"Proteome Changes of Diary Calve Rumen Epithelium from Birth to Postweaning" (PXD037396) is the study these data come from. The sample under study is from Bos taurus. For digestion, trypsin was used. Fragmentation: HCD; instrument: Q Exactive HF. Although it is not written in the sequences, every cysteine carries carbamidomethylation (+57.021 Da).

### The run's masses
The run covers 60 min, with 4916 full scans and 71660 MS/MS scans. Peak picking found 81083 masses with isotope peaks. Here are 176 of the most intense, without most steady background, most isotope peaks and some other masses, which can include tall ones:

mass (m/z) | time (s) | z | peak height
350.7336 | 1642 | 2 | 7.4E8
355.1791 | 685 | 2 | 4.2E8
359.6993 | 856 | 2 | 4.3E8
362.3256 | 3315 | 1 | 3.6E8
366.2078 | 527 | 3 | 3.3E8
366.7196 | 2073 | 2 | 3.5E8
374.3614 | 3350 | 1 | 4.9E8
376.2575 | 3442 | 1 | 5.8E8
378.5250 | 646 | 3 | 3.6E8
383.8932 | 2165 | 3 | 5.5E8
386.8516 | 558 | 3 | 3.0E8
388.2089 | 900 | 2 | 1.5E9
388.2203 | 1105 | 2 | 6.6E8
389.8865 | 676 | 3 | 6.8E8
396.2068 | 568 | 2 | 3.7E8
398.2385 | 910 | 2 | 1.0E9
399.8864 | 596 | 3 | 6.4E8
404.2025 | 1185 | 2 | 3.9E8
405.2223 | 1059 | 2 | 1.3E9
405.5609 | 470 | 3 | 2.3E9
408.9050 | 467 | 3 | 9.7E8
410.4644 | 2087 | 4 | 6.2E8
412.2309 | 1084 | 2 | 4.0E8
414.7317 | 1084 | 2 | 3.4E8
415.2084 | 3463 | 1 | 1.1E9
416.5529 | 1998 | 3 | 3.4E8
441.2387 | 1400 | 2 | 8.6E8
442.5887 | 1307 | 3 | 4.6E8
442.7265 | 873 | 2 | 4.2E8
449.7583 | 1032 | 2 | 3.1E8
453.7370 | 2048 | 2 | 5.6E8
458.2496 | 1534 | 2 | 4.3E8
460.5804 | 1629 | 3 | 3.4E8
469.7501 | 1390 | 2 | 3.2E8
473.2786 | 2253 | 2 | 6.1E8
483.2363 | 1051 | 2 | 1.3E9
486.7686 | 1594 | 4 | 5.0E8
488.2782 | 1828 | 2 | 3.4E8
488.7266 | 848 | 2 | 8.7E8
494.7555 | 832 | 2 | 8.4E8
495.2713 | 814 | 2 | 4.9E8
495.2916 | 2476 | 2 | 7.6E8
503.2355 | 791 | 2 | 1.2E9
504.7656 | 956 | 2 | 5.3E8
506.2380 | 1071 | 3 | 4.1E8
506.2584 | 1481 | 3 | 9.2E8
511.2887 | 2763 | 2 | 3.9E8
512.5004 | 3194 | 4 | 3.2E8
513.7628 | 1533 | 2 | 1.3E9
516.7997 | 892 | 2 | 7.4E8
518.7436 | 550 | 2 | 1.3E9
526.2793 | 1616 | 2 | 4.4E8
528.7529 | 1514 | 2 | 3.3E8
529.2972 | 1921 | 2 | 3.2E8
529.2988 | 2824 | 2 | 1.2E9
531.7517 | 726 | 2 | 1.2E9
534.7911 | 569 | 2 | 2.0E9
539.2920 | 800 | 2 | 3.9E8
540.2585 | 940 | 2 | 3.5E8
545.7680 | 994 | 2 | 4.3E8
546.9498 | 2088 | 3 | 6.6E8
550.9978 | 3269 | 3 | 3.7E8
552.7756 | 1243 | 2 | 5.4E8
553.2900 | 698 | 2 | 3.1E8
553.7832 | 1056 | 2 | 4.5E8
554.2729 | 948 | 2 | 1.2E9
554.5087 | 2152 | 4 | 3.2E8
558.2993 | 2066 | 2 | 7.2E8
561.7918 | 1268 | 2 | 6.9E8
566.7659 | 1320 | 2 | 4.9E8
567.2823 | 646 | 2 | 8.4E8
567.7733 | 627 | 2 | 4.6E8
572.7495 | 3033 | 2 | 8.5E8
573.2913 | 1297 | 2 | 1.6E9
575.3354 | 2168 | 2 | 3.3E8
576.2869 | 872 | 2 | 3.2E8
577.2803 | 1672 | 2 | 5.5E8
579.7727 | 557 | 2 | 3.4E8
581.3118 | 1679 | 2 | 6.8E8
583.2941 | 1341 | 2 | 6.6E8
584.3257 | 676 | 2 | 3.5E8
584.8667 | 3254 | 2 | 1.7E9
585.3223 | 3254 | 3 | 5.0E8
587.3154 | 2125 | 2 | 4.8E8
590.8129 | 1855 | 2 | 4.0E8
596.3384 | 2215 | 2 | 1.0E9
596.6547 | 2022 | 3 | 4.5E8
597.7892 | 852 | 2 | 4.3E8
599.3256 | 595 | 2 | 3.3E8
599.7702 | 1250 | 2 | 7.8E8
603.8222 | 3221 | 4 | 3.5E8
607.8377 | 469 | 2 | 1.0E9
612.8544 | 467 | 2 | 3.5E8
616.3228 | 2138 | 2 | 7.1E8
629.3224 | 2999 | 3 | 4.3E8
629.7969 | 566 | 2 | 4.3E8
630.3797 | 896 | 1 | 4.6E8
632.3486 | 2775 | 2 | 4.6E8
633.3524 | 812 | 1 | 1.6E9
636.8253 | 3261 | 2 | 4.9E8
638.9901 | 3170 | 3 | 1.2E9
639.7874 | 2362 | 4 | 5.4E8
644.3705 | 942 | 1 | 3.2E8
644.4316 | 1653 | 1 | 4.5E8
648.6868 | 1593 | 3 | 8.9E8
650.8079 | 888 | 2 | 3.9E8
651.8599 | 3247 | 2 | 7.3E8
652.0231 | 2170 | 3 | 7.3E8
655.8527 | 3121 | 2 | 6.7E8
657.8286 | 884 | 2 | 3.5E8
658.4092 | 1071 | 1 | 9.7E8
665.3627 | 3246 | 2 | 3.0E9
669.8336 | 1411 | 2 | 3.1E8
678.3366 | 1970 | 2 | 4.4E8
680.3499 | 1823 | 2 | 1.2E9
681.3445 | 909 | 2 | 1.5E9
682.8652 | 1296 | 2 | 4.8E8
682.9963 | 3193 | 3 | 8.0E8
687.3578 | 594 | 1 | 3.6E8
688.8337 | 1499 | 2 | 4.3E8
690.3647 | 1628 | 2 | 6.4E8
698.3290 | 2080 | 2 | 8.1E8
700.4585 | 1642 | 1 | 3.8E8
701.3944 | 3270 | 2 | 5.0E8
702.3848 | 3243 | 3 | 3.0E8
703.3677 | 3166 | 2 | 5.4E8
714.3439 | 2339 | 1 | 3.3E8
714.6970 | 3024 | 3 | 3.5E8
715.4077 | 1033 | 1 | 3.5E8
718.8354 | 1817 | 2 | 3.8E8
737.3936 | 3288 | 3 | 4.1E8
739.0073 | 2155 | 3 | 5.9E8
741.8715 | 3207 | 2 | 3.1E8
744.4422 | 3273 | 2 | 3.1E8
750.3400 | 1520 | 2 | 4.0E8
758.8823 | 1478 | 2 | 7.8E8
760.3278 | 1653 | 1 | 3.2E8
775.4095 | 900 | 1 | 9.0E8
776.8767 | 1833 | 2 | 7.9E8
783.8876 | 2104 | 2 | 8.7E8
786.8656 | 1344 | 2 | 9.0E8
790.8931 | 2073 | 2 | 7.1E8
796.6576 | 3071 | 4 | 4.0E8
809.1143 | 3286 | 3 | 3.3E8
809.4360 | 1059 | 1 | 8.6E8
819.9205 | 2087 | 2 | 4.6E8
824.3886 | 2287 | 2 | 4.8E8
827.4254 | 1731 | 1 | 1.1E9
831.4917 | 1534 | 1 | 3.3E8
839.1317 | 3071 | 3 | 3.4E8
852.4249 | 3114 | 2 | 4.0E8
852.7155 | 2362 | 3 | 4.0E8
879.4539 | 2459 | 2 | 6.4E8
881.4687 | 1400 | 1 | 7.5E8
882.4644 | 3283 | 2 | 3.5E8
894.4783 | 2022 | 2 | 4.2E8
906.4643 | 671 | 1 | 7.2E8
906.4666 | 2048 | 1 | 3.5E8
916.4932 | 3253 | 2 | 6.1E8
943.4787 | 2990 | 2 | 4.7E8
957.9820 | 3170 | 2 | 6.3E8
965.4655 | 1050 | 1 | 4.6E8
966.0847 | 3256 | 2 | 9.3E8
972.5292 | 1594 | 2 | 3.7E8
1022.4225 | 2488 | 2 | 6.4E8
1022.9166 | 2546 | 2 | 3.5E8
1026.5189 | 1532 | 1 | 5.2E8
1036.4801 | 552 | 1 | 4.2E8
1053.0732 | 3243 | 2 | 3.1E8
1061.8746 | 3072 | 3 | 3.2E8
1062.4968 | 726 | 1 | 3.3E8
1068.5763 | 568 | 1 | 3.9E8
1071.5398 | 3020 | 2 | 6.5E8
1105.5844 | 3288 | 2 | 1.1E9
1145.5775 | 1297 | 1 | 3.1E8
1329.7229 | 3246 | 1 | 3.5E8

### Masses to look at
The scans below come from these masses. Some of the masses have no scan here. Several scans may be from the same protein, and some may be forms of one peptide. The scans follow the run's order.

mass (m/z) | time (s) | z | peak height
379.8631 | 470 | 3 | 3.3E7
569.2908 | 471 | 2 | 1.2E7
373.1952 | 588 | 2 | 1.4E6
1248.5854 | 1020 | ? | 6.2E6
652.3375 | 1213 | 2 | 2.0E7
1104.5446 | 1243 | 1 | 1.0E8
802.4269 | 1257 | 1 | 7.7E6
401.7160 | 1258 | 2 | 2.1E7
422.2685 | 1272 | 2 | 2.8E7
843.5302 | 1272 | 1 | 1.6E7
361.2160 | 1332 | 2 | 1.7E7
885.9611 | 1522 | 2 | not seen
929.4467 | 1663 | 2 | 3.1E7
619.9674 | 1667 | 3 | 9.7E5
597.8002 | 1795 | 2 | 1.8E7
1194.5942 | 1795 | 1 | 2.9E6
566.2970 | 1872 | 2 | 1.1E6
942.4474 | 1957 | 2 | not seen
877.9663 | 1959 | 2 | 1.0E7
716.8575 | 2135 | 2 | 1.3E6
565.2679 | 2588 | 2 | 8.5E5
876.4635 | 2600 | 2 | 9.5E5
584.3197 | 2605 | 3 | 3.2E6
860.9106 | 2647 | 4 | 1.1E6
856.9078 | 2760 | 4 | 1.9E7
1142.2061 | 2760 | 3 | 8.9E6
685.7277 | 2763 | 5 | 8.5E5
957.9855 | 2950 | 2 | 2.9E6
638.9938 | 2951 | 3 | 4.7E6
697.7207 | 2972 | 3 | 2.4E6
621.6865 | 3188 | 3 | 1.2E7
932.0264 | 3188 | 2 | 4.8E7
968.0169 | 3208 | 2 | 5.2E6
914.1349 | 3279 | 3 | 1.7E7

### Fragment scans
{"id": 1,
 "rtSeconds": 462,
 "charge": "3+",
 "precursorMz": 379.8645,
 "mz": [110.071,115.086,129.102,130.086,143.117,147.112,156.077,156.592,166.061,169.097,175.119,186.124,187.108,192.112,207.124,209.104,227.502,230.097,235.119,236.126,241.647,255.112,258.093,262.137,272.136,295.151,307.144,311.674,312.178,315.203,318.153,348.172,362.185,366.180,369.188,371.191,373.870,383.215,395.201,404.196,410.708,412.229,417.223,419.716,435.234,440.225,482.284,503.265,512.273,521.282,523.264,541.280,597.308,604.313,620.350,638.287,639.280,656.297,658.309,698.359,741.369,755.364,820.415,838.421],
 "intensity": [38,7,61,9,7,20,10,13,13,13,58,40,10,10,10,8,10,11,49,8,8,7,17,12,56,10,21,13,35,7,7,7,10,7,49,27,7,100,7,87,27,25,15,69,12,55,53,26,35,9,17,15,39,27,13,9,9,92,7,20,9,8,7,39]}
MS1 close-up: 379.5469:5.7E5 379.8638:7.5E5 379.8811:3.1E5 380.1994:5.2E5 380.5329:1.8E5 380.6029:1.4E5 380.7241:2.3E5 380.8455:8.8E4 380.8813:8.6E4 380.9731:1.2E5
Matches: {"RDPATDVAHR": 0.99}
From: Protein-glutamine gamma-glutamyltransferase E (TGM3, A6QP57)
Fragment matches: 175.12 y1, 312.18 y2, 156.59 y2^2, 383.22 y3, 192.11 y3^2, 482.28 y4, 241.65 y4^2, 597.31 y5, 698.36 y6, 272.14 b2, 369.19 b3, 440.23 b4, 656.30 b6, 755.36 b7, 295.15 y2-NH3, 255.11 b2-NH3, 523.26 b5-H2O, 262.14 b5-H2O^2, 638.29 b6-H2O, 639.28 b6-NH3, 412.23 a4, 169.10 internal PA, 209.10 internal AH, 110.07 H immonium
Likely co-fragmented peptide: IGKPHTVPCK/3 at m/z 379.55, with 147.11 y1, 307.14 y2, 404.20 y3, 503.27 y4, 604.31 y5, 741.37 y6, 838.42 y7

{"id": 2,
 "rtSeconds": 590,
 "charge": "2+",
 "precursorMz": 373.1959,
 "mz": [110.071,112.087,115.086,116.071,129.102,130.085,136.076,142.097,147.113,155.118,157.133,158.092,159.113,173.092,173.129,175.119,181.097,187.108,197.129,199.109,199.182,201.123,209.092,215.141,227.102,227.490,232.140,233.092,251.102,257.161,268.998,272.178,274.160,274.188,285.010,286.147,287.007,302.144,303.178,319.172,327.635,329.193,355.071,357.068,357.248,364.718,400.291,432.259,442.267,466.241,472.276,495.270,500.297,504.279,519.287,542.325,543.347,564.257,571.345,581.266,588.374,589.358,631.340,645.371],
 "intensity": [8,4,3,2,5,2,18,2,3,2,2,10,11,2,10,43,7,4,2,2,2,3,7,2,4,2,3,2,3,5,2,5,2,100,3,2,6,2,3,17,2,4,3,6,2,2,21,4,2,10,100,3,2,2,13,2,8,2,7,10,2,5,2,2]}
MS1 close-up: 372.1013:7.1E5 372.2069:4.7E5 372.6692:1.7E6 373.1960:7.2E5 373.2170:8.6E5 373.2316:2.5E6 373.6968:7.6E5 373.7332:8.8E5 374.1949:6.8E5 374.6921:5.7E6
Matches: {"EPSISGR": 0.95}
From: Protein-glutamine gamma-glutamyltransferase E (TGM3, A6QP57)
Fragment matches: 175.12 y1, 232.14 y2, 319.17 y3, 432.26 y4, 519.29 y5, 227.10 b2, 158.09 y1-NH3, 302.14 y3-NH3, 209.09 b2-H2O, 199.11 a2, 112.09 R-NH3 immonium

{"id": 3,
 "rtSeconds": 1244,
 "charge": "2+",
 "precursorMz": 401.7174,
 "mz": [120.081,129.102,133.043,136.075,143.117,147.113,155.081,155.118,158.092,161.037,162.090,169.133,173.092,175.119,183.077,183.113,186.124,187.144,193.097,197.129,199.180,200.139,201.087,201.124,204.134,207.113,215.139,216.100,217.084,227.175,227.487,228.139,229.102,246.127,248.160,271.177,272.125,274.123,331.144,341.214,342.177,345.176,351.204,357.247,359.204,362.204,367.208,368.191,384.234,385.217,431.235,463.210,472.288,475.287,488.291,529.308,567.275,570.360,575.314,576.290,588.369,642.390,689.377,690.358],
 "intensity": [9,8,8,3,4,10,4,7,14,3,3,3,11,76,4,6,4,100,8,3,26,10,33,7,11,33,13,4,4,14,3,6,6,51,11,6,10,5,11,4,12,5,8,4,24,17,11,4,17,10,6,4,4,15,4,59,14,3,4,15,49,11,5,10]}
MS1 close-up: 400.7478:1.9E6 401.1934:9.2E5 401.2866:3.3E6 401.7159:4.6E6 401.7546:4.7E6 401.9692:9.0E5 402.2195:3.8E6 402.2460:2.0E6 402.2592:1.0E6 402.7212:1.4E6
Matches: {"CLGIPSR": 0.98}
From: Protein-glutamine gamma-glutamyltransferase E (TGM3, A6QP57)
Fragment matches: 175.12 y1, 359.20 y3, 472.29 y4, 529.31 y5, 642.39 y6, 274.12 b2, 331.14 b3, 158.09 y1-NH3, 342.18 y3-NH3, 133.04 a1, 246.13 a2

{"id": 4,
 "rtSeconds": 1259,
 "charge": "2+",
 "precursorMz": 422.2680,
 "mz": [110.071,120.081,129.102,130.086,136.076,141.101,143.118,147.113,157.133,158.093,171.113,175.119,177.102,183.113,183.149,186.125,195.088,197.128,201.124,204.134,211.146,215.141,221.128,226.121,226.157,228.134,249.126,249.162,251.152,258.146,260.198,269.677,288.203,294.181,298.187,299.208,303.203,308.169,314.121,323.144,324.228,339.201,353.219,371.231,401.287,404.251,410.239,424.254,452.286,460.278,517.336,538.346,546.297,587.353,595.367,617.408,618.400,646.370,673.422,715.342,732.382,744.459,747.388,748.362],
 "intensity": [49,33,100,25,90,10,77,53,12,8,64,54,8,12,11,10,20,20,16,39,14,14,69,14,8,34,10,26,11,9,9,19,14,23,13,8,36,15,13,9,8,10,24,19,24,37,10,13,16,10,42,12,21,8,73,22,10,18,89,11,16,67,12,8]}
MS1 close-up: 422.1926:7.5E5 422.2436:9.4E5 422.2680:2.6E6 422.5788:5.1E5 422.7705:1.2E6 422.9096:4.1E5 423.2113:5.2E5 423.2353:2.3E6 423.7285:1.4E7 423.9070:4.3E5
Matches: {"VAGVLTVGK": 0.99}
From: Protein-glutamine gamma-glutamyltransferase E (TGM3, A6QP57)
Fragment matches: 147.11 y1, 204.13 y2, 303.20 y3, 404.25 y4, 517.34 y5, 673.42 y7, 744.46 y8, 171.11 b2, 228.13 b3, 129.10 y1-H2O, 130.09 y1-NH3, 186.13 y2-H2O, 143.12 a2, 258.15 internal TVG, 371.23 internal GVLT

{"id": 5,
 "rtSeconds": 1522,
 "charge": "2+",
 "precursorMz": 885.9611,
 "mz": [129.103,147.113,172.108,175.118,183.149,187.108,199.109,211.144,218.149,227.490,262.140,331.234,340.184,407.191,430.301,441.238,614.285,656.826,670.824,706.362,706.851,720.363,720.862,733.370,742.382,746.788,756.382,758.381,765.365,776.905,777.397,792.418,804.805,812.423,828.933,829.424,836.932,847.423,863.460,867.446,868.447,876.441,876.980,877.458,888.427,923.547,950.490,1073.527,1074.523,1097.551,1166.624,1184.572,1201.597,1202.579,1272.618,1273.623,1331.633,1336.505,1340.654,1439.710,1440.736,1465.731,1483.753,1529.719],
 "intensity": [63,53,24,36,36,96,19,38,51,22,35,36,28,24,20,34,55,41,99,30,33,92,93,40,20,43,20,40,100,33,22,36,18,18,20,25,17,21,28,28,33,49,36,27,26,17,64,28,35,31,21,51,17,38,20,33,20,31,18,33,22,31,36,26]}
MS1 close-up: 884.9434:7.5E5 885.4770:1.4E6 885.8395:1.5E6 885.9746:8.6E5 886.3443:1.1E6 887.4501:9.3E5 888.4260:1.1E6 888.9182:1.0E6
Matches: {"LKPTM(+15.99)SFSATSASSLAR": 0.99}
From: Protein-glutamine gamma-glutamyltransferase E (TGM3, A6QP57)
Fragment matches: 175.12 y1, 792.42 y8, 863.46 y9, 950.49 y10, 1097.55 y11, 1184.57 y12, 1331.63 y13, 1529.72 y15, 765.37 y15^2, 829.42 y16^2, 706.85 b14^2, 1465.73 y15-CH4SO, 733.37 y15-CH4SO^2, 877.46 precursor-NH3^2, 407.19 internal FSAT

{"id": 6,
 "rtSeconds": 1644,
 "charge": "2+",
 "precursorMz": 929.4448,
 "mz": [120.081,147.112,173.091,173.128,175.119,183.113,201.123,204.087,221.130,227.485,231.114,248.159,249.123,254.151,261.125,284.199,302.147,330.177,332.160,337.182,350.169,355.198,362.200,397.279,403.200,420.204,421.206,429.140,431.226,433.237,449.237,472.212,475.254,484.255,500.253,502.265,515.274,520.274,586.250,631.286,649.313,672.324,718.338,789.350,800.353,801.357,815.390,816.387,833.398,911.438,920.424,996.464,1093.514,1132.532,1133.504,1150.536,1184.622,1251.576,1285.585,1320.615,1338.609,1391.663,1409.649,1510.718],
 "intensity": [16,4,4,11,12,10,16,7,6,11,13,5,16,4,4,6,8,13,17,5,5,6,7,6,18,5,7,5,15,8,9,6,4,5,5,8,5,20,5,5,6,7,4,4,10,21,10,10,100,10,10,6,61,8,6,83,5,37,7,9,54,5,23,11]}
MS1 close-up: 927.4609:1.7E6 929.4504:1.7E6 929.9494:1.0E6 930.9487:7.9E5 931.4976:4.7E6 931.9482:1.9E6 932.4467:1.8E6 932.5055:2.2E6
Matches: {"VTFTASTGPYPSESANTK": 0.99}
From: Protein-glutamine gamma-glutamyltransferase E (TGM3, A6QP57)
Fragment matches: 147.11 y1, 248.16 y2, 362.20 y3, 433.24 y4, 649.31 y6, 833.40 y8, 996.46 y9, 1093.51 y10, 1150.54 y11, 1251.58 y12, 1409.65 y14, 201.12 b2, 449.24 b4, 520.27 b5, 1338.61 b13, 718.34 y7-H2O, 815.39 y8-H2O, 1132.53 y11-H2O, 1133.50 y11-NH3, 183.11 b2-H2O, 330.18 b3-H2O, 431.23 b4-H2O, 502.27 b5-H2O, 1320.62 b13-H2O, 173.13 a2, 173.09 internal TA, 231.11 internal TF-H2O, 249.12 internal TF, 332.16 internal TFT-H2O, 350.17 internal TFT, 421.21 internal TFTA, 120.08 F immonium, 816.39 y8-H2O iso1

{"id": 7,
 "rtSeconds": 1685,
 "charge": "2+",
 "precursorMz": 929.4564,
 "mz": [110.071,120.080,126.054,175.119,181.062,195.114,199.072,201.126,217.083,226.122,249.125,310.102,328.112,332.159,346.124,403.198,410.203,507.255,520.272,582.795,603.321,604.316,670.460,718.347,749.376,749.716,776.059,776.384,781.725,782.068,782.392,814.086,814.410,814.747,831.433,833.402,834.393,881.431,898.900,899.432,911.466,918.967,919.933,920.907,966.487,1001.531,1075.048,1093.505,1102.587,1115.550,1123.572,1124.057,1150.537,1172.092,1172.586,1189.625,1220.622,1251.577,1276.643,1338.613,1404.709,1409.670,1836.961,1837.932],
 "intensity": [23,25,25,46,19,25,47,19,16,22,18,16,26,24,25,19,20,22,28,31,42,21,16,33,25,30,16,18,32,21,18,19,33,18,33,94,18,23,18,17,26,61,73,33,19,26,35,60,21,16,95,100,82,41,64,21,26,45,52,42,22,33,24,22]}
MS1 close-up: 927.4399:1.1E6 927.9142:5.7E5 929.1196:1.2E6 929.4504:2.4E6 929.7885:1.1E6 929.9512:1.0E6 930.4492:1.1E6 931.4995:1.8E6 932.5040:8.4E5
Same precursor as scan 6. Recurring here: scan 6's b2, b5, b13, y8, y10, y11, y12 and y14.
Matches: {"VTFTASTGPYPSESANTK": 0.90}
From: Protein-glutamine gamma-glutamyltransferase E (TGM3, A6QP57)
Fragment matches: 833.40 y8, 1093.51 y10, 1150.54 y11, 1251.58 y12, 1409.67 y14, 201.13 b2, 520.27 b5, 1338.61 b13, 718.35 y7-H2O, 120.08 F immonium

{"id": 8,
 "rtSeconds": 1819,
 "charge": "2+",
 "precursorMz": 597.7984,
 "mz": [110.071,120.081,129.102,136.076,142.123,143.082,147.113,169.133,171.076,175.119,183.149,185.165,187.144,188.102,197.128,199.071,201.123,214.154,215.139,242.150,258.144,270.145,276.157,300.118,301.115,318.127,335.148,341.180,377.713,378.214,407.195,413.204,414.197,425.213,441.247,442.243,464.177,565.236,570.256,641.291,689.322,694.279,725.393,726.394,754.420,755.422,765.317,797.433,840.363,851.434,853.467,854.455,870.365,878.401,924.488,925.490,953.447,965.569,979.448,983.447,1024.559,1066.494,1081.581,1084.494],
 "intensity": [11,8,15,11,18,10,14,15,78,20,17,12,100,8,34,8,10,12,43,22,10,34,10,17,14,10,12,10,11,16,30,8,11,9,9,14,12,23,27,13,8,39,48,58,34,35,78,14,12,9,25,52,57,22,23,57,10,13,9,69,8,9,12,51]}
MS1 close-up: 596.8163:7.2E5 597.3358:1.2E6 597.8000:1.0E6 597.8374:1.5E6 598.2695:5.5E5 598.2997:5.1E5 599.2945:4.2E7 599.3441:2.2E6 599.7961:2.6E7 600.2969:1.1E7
Matches: {"QLLANFSCNK": 0.90}
From: Protein-glutamine gamma-glutamyltransferase E (TGM3, A6QP57)
Fragment matches: 147.11 y1, 840.36 y7, 953.45 y8, 242.15 b2, 129.10 y1-H2O, 214.15 a2, 120.08 F immonium

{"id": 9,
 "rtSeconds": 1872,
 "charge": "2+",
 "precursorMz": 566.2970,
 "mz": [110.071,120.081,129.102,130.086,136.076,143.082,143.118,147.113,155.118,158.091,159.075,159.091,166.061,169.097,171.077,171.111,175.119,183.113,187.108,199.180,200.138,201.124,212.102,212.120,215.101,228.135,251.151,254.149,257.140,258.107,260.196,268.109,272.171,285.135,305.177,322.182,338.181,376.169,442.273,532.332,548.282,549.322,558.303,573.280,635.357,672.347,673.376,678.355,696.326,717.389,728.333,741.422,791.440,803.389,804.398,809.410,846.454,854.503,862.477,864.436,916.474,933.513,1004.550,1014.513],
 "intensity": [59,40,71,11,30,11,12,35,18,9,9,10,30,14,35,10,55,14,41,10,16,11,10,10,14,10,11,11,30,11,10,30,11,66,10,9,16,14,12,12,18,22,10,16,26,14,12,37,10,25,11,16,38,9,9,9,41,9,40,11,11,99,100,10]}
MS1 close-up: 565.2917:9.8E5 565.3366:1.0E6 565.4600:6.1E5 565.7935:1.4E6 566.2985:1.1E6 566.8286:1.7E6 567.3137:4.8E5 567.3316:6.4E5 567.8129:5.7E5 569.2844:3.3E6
Matches: {"FHPNPMFLK as its M+1 isotope": 0.98}
From: Glutathione S-transferase (GSTM1, A4IFG0)
Fragment matches: 147.11 y1, 260.20 y2, 635.36 y5, 846.45 y7, 285.14 b2, 129.10 y1-H2O, 130.09 y1-NH3, 257.14 a2, 376.17 internal PMF, 110.07 H immonium, 120.08 F immonium

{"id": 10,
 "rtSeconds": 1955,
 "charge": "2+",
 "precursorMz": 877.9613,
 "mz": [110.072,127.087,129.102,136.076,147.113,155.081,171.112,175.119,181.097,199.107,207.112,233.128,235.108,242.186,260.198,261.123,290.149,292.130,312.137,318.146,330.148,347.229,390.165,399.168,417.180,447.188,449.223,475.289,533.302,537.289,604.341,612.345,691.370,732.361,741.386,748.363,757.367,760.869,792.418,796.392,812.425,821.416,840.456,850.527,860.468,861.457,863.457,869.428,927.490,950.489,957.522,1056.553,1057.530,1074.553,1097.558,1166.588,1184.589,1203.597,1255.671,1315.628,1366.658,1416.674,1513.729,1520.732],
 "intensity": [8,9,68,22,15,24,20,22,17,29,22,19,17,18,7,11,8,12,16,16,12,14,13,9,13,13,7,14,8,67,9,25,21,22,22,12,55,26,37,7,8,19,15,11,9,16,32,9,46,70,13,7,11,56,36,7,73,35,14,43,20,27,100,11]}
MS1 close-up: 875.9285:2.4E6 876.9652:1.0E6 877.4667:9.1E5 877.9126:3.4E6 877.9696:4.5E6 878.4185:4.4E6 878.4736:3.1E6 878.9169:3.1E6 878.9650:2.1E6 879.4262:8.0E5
Relative to scan 5, this peptide measures about 16.00 Da lighter. Shared peaks include scan 5's y1, y8, y9, y10, y11 and y12. Shifted by that mass, divided by the ion's charge: that scan's y13 to 1315.63, y15 to 1513.73, y15^2 to 757.37, y16^2 to 821.42.
Matches: {"LKPTMSFSATSASSLAR": 0.99}
From: Protein-glutamine gamma-glutamyltransferase E (TGM3, A6QP57)
Fragment matches: 175.12 y1, 533.30 y5, 604.34 y6, 691.37 y7, 792.42 y8, 863.46 y9, 950.49 y10, 1097.56 y11, 1184.59 y12, 1315.63 y13, 1416.67 y14, 1513.73 y15, 757.37 y15^2, 821.42 y16^2, 242.19 b2, 1166.59 y12-H2O, 748.36 y15-H2O^2, 171.11 internal PT-CO, 181.10 internal PT-H2O, 199.11 internal PT, 312.14 internal PTM-H2O, 330.15 internal PTM, 417.18 internal PTMS
Likely co-fragmented peptide: YAGPYEFSVEHQSLK/2 at m/z 877.91, with 147.11 y1, 235.11 b2, 260.20 y2, 292.13 b3, 347.23 y3, 475.29 y4, 612.35 y5, 741.39 y6, 840.46 y7, 927.49 y8, 1074.55 y9, 1203.60 y10, 1366.66 y11, 1520.73 y13

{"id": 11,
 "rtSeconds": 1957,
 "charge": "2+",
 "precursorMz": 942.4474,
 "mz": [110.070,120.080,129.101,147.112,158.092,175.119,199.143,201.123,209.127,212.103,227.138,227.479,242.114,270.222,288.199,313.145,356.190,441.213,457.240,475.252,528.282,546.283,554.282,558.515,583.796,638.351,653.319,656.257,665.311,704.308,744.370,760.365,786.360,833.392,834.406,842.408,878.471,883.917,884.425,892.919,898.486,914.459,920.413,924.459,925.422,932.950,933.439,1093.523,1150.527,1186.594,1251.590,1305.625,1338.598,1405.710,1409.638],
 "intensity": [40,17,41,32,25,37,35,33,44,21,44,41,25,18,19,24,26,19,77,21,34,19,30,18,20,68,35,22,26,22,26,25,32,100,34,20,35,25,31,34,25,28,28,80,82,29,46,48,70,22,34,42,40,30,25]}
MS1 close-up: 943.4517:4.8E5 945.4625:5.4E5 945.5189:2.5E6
Matches: no reliable match

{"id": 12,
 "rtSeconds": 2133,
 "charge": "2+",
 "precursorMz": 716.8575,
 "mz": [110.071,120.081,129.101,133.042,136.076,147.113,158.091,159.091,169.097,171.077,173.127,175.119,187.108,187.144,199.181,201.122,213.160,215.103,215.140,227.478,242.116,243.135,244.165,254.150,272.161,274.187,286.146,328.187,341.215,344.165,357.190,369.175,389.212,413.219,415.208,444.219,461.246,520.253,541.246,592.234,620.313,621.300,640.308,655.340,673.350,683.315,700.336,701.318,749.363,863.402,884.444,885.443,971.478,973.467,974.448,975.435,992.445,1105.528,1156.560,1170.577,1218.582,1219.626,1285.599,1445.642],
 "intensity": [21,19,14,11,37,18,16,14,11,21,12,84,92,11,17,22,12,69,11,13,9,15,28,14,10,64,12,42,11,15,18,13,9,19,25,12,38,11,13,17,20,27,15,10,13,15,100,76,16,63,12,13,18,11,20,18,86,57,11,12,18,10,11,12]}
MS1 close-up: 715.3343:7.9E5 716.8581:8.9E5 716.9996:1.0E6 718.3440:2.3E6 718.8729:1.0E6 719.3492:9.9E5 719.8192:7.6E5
Matches: {"VDILENQTMDVR": 0.99}
From: Glutathione S-transferase (GSTM1, A4IFG0)
Fragment matches: 175.12 y1, 274.19 y2, 389.21 y3, 520.25 y4, 621.30 y5, 749.36 y6, 863.40 y7, 992.45 y8, 1105.53 y9, 215.10 b2, 328.19 b3, 158.09 y1-NH3, 187.11 a2, 215.14 internal LE-CO, 243.14 internal LE
Likely co-fragmented peptide: DVATVAFCDAQSTQEIHEK/3 at m/z 717.00, with 147.11 y1, 655.34 y5, 884.44 y7, 971.48 y8, 1170.58 y10, 1285.60 y11

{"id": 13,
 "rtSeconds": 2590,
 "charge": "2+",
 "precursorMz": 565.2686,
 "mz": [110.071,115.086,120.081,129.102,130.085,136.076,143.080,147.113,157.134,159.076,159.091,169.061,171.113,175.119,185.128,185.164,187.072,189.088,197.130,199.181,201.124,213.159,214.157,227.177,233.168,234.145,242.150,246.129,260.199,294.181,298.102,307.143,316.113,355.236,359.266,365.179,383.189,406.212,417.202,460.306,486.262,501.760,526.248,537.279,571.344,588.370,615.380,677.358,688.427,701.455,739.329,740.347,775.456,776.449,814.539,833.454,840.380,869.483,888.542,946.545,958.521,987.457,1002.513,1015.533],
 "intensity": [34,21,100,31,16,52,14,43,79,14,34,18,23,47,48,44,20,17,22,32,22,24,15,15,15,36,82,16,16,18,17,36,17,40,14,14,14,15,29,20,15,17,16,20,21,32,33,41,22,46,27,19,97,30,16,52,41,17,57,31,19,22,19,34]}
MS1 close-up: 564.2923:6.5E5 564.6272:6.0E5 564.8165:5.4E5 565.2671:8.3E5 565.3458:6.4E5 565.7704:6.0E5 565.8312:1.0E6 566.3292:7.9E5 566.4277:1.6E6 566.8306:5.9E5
Matches: {"AAFTSDGWFK": 0.99}
From: Malonate--CoA ligase ACSF3, mitochondrial (ACSF3, Q58DN7)
Fragment matches: 147.11 y1, 294.18 y2, 537.28 y4, 739.33 y6, 840.38 y7, 987.46 y8, 143.08 b2, 129.10 y1-H2O, 130.09 y1-NH3, 115.09 a2, 120.08 F immonium, 159.09 W immonium

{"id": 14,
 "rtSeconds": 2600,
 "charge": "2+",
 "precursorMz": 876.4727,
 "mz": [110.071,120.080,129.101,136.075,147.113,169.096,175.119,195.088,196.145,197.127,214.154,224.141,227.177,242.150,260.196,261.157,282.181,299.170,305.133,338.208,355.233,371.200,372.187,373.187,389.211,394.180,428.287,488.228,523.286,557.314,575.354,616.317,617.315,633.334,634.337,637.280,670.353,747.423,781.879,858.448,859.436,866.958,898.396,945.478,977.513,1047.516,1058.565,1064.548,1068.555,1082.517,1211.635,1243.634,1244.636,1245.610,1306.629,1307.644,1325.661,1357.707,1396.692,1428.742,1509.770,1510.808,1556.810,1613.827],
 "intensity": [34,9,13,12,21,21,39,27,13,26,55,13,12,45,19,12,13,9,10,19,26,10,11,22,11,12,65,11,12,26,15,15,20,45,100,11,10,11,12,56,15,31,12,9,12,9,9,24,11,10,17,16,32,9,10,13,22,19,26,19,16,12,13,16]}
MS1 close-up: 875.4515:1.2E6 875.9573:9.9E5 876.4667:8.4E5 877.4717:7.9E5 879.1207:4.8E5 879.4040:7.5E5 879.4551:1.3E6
Matches: {"QLLANFSCNKFPAIK as its M+1 isotope": 0.99}
From: Protein-glutamine gamma-glutamyltransferase E (TGM3, A6QP57)
Fragment matches: 147.11 y1, 260.20 y2, 428.29 y4, 575.35 y5, 977.51 y8, 1064.55 y9, 1211.64 y10, 1325.66 y11, 1396.69 y12, 1509.77 y13, 242.15 b2, 355.23 b3, 129.10 y1-H2O, 1047.52 y9-NH3, 1307.64 y11-H2O, 224.14 b2-H2O, 338.21 b3-NH3, 523.29 b5-NH3, 670.35 b6-NH3, 1306.63 b11-NH3, 214.15 a2, 866.96 precursor-H2O^2, 282.18 internal PAI, 299.17 internal LAN, 120.08 F immonium

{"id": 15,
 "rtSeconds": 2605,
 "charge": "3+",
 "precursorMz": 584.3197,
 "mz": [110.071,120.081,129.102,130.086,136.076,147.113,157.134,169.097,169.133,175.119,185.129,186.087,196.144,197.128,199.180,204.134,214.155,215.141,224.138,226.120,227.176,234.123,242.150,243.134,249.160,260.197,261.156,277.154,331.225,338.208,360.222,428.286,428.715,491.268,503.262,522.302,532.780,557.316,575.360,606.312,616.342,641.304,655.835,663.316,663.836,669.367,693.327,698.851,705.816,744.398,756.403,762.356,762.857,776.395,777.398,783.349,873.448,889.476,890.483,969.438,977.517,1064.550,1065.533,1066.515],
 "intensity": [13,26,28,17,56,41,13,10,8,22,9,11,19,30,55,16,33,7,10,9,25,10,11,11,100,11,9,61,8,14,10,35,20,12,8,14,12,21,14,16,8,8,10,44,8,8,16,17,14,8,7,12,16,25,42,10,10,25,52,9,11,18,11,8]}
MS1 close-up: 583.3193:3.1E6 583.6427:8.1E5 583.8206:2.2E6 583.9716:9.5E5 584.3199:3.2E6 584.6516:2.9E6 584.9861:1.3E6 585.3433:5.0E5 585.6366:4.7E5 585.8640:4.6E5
Matches: {"QLLANFSCNKFPAIK": 0.90}
From: Protein-glutamine gamma-glutamyltransferase E (TGM3, A6QP57)
Fragment matches: 147.11 y1, 260.20 y2, 428.29 y4, 575.36 y5, 977.52 y8, 1064.55 y9, 532.78 y9^2, 606.31 y10^2, 698.85 y12^2, 242.15 b2, 129.10 y1-H2O, 130.09 y1-NH3, 224.14 b2-H2O, 338.21 b3-NH3, 522.30 b5-H2O, 669.37 b6-H2O, 756.40 b7-H2O, 214.16 a2, 120.08 F immonium

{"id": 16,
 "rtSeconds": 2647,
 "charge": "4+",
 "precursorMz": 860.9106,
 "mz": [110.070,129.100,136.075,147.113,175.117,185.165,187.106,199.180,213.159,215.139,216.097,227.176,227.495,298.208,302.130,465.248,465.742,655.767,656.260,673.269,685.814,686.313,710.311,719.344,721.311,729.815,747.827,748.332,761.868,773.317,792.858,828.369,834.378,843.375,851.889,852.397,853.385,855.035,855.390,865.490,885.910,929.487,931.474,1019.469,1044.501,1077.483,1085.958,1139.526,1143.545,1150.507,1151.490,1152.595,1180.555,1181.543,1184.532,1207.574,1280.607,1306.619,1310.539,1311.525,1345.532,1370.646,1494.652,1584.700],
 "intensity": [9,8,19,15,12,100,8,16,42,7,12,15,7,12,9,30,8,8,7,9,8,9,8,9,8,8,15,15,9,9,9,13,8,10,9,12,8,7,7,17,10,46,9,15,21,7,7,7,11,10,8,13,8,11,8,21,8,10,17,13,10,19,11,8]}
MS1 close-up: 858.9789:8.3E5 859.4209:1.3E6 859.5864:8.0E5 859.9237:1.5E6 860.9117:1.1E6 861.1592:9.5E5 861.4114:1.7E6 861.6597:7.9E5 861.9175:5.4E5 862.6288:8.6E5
Matches: {"VITNFNSAHDTDQNLSVDVYYDPLGRPM(+15.99)DK": 0.90}
From: Protein-glutamine gamma-glutamyltransferase E (TGM3, A6QP57)
Fragment matches: 147.11 y1, 719.34 y6, 929.49 y8, 465.25 y8^2, 1044.50 y9, 1207.57 y10, 1370.65 y11, 685.81 y11^2, 792.86 y13^2, 885.91 y15^2, 213.16 b2, 865.49 y8-CH4SO, 185.17 a2, 187.11 internal SV, 215.14 internal IT, 216.10 internal TN, 110.07 H immonium, 136.08 Y immonium, 686.31 y11^2 iso1

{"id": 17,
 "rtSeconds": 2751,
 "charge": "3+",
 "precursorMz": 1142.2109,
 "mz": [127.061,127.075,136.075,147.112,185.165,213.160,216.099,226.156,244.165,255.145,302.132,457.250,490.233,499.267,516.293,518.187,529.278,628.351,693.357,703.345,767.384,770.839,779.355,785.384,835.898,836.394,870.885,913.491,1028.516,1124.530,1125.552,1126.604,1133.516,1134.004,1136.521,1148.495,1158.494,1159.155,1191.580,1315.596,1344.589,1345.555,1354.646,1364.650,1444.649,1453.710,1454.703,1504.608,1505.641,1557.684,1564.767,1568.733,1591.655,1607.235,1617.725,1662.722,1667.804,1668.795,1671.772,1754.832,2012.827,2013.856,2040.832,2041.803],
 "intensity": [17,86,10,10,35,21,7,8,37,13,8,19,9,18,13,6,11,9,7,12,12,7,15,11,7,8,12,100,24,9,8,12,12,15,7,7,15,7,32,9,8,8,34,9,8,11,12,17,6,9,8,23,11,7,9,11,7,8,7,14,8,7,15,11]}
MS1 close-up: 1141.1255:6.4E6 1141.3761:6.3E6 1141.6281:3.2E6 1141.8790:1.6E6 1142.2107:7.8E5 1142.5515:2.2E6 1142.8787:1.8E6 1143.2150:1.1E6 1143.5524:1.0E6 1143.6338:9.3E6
Compared with scan 16, the neutral mass is about 16.00 Da lighter. Recurring here: scan 16's b2 and y1. Shifted by that mass, divided by the ion's charge: scan 16's y6 to 703.35, y8 to 913.49, y8^2 to 457.25, y9 to 1028.52, y10 to 1191.58.
Matches: {"VITNFNSAHDTDQNLSVDVYYDPLGRPMDK": 0.90}
From: Protein-glutamine gamma-glutamyltransferase E (TGM3, A6QP57)
Fragment matches: 147.11 y1, 490.23 y4, 703.35 y6, 913.49 y8, 457.25 y8^2, 1028.52 y9, 1191.58 y10, 1354.65 y11, 1453.71 y12, 1568.73 y13, 1667.80 y14, 1754.83 y15, 213.16 b2, 1315.60 b12, 1557.68 b14, 779.36 b14^2, 835.90 b15^2, 770.84 b14-NH3^2, 870.89 b16-NH3^2, 185.17 a2, 1136.52 precursor-NH3^3, 216.10 internal TN, 302.13 internal SVD, 136.08 Y immonium, 836.39 b15^2 iso1, 1454.70 y12 iso1, 1668.80 y14 iso1

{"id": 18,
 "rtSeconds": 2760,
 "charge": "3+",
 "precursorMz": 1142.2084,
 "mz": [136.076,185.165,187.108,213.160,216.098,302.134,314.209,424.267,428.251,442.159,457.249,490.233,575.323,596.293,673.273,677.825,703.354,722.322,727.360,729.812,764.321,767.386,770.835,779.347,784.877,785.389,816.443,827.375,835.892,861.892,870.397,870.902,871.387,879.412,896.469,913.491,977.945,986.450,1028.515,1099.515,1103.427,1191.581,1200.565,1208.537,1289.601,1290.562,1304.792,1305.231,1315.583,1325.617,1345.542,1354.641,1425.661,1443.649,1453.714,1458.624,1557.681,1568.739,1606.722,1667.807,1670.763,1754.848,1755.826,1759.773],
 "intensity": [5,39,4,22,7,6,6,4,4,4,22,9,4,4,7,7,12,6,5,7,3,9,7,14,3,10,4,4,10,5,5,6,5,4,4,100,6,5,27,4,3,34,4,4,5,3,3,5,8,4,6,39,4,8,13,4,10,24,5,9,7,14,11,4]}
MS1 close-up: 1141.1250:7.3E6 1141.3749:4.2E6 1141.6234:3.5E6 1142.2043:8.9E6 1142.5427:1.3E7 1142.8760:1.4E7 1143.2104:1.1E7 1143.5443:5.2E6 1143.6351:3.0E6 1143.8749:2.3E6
The same precursor as scan 17 and at about the same time. Recurring here: scan 17's y8^2, y9, y10, y11, y12, y13, y14 and y15.
Matches: {"VITNFNSAHDTDQNLSVDVYYDPLGRPMDK": 0.99}
From: Protein-glutamine gamma-glutamyltransferase E (TGM3, A6QP57)
Fragment matches: 490.23 y4, 703.35 y6, 816.44 y7, 913.49 y8, 457.25 y8^2, 1028.52 y9, 1191.58 y10, 596.29 y10^2, 1354.64 y11, 677.83 y11^2, 1453.71 y12, 727.36 y12^2, 1568.74 y13, 784.88 y13^2, 1667.81 y14, 1754.85 y15, 1289.60 y22^2, 1425.66 y25^2, 1606.72 y28^2, 213.16 b2, 314.21 b3, 428.25 b4, 575.32 b5, 1099.52 b10, 1200.57 b11, 1315.58 b12, 1443.65 b13, 722.32 b13^2, 1557.68 b14, 779.35 b14^2, 1670.76 b15, 835.89 b15^2, 879.41 b16^2, 986.45 b18^2, 896.47 y8-NH3, 770.84 b14-NH3^2, 827.38 b15-NH3^2, 870.40 b16-H2O^2, 870.90 b16-NH3^2, 977.95 b18-NH3^2, 185.17 a2, 187.11 internal SV, 216.10 internal TN, 302.13 internal SVD, 424.27 internal PLGR, 442.16 internal YYD, 136.08 Y immonium

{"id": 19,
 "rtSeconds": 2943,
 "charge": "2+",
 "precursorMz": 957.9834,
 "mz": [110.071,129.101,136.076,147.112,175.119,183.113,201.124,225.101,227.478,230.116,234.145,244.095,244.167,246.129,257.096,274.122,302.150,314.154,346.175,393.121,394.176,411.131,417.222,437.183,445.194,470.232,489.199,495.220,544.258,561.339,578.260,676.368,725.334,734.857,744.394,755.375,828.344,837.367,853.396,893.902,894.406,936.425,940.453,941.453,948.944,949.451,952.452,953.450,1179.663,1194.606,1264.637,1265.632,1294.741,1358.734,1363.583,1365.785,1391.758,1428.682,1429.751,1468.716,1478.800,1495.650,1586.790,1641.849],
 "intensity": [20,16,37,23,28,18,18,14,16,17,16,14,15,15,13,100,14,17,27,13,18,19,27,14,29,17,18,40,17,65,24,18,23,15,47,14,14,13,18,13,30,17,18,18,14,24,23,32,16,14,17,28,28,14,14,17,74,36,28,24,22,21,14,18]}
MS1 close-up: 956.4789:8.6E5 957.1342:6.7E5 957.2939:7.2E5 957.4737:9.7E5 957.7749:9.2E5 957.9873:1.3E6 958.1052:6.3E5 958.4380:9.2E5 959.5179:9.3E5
Matches: {"ICYSPDFETLKPGFLK": 0.90}
From: Glutathione S-transferase (GSTM1, A4IFG0)
Fragment matches: 147.11 y1, 561.34 y5, 1179.66 y10, 1391.76 y12, 1478.80 y13, 1641.85 y14, 274.12 b2, 437.18 b3, 129.10 y1-H2O, 246.13 a2, 302.15 internal PGF, 393.12 internal CYS-H2O, 411.13 internal CYS, 489.20 internal PDFE, 136.08 Y immonium

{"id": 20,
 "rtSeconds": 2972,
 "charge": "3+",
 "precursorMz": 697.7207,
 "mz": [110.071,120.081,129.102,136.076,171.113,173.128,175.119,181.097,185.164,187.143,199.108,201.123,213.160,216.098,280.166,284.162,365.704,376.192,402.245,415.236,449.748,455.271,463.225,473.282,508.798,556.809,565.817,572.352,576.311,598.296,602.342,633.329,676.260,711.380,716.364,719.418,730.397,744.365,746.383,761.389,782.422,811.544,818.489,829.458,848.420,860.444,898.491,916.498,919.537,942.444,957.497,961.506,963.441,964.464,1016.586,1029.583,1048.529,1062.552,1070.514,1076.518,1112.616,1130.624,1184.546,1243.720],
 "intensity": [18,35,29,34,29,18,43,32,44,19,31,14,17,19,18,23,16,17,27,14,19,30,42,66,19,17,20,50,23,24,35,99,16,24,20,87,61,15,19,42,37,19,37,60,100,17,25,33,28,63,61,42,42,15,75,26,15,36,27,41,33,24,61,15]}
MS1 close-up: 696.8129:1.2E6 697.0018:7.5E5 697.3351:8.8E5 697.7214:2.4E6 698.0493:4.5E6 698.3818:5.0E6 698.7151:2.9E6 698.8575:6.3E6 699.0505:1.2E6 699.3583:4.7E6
Matches: {"RGQLFQVSLTLSQGLSSGGR": 0.90}
From: Protein-glutamine gamma-glutamyltransferase E (TGM3, A6QP57)
Fragment matches: 175.12 y1, 376.19 y4, 463.23 y5, 576.31 y6, 633.33 y7, 761.39 y8, 848.42 y9, 961.51 y10, 1062.55 y11, 455.27 b4, 602.34 b5, 730.40 b6, 365.70 b6^2, 829.46 b7, 415.24 b7^2, 916.50 b8, 1029.58 b9, 1130.62 b10, 565.82 b10^2, 1243.72 b11, 744.37 y8-NH3, 898.49 b8-H2O, 449.75 b8-H2O^2, 1112.62 b10-H2O, 556.81 b10-H2O^2, 171.11 internal GL, 173.13 internal SL-CO, 201.12 internal SL, 216.10 internal SQ, 120.08 F immonium

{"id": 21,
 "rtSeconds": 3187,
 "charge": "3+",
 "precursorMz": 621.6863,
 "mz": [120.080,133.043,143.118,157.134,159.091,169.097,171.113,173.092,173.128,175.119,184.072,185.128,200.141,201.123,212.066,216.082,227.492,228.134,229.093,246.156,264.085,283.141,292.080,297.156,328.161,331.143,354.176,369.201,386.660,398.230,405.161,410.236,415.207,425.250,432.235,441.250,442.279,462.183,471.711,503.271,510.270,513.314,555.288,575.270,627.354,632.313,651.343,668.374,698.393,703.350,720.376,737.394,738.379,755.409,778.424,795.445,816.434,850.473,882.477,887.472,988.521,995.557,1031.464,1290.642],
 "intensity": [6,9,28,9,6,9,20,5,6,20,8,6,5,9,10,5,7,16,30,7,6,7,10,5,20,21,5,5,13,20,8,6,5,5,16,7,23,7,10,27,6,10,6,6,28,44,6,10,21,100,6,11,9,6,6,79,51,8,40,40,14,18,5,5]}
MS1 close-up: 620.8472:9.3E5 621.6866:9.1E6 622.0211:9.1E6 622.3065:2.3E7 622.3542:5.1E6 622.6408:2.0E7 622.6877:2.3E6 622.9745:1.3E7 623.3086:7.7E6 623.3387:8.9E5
Matches: {"NNVLNISILSPANAPIGR": 0.99}
From: Protein-glutamine gamma-glutamyltransferase E (TGM3, A6QP57)
Fragment matches: 175.12 y1, 442.28 y4, 513.31 y5, 627.35 y6, 698.39 y7, 795.45 y8, 398.23 y8^2, 882.48 y9, 995.56 y10, 229.09 b2, 328.16 b3, 441.25 b4, 555.29 b5, 668.37 b6, 755.41 b7, 425.25 y4-NH3, 778.42 y8-NH3, 212.07 b2-NH3, 651.34 b6-NH3, 737.39 b7-H2O, 738.38 b7-NH3, 850.47 b8-H2O, 283.14 internal PAN, 354.18 internal PANA

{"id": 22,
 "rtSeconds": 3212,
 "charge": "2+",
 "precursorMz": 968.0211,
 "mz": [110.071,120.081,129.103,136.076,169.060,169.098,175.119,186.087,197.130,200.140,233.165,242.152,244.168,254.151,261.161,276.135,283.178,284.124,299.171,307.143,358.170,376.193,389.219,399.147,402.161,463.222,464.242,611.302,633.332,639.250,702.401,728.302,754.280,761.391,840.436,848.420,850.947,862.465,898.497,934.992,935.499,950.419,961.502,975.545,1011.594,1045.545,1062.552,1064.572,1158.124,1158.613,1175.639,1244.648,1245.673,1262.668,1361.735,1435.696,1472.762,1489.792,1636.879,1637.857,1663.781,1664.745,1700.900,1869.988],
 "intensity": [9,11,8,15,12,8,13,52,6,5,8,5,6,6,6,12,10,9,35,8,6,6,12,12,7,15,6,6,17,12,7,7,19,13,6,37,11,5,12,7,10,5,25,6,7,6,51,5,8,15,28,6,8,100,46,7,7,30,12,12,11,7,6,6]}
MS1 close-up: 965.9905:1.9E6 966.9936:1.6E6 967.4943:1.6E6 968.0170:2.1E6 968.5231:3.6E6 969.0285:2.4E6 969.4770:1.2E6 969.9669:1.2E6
Against scan 20, the neutral mass is about 156.11 Da lighter. Shared peaks include scan 20's y1, y4, y5, y7, y8, y9, y10 and y11.
Matches: {"GQLFQVSLTLSQGLSSGGR": 0.99}
From: Protein-glutamine gamma-glutamyltransferase E (TGM3, A6QP57)
Fragment matches: 175.12 y1, 376.19 y4, 463.22 y5, 633.33 y7, 761.39 y8, 848.42 y9, 961.50 y10, 1062.55 y11, 1175.64 y12, 1262.67 y13, 1361.74 y14, 1489.79 y15, 186.09 b2, 299.17 b3, 1158.61 y12-NH3, 1244.65 y13-H2O, 1472.76 y15-NH3, 169.06 b2-NH3, 233.17 internal LF-CO, 242.15 internal QL, 261.16 internal LF, 276.14 internal FQ, 389.22 internal QLF, 120.08 F immonium

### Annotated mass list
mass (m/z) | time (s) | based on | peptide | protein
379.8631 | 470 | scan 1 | RDPATDVAHR | TGM3
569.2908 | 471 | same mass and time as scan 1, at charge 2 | RDPATDVAHR | TGM3
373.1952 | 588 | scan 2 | EPSISGR | TGM3
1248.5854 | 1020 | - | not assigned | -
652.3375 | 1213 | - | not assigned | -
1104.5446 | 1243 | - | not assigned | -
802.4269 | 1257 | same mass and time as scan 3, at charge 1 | CLGIPSR | TGM3
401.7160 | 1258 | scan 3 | CLGIPSR | TGM3
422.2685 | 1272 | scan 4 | VAGVLTVGK | TGM3
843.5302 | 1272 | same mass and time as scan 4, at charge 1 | VAGVLTVGK | TGM3
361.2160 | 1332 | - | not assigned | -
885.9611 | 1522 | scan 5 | LKPTM(+15.99)SFSATSASSLAR | TGM3
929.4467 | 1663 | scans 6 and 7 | VTFTASTGPYPSESANTK | TGM3
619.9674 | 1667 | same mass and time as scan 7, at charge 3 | VTFTASTGPYPSESANTK | TGM3
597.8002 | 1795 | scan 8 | QLLANFSCNK | TGM3
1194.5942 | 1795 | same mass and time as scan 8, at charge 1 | QLLANFSCNK | TGM3
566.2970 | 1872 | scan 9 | FHPNPMFLK as its M+1 isotope | GSTM1
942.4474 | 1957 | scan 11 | not assigned | -
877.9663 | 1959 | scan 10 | LKPTMSFSATSASSLAR | TGM3
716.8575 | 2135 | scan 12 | VDILENQTMDVR | GSTM1
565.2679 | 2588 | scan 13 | AAFTSDGWFK | ACSF3
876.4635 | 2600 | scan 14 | QLLANFSCNKFPAIK as its M+1 isotope | TGM3
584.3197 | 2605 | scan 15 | QLLANFSCNKFPAIK | TGM3
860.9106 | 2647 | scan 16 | VITNFNSAHDTDQNLSVDVYYDPLGRPM(+15.99)DK | TGM3
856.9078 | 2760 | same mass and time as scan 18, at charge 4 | VITNFNSAHDTDQNLSVDVYYDPLGRPMDK | TGM3
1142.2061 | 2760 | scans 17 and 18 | VITNFNSAHDTDQNLSVDVYYDPLGRPMDK | TGM3
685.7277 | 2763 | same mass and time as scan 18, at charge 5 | VITNFNSAHDTDQNLSVDVYYDPLGRPMDK | TGM3
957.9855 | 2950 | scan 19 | ICYSPDFETLKPGFLK | GSTM1
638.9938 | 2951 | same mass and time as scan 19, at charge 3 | ICYSPDFETLKPGFLK | GSTM1
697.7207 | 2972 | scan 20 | RGQLFQVSLTLSQGLSSGGR | TGM3
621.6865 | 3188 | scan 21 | NNVLNISILSPANAPIGR | TGM3
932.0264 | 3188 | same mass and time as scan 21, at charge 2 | NNVLNISILSPANAPIGR | TGM3
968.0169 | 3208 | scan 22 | GQLFQVSLTLSQGLSSGGR | TGM3
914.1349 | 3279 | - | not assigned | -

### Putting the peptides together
- Scans 1, 2, 3, 4, 5, 6, 7, 8, 10, 14, 15, 16, 17, 18, 20, 21 and 22: 12 peptides of Protein-glutamine gamma-glutamyltransferase E (TGM3, A6QP57). These scans cover residues 32-69, 92-109, 200-209, 285-321, 458-474, 478-484, 487-495 and 668-682 of its 691 residues.
- Scans 9, 12 and 19: 3 peptides of Glutathione S-transferase (GSTM1, A4IFG0). These scans cover residues 97-108, 114-129 and 203-211 of its 218 residues.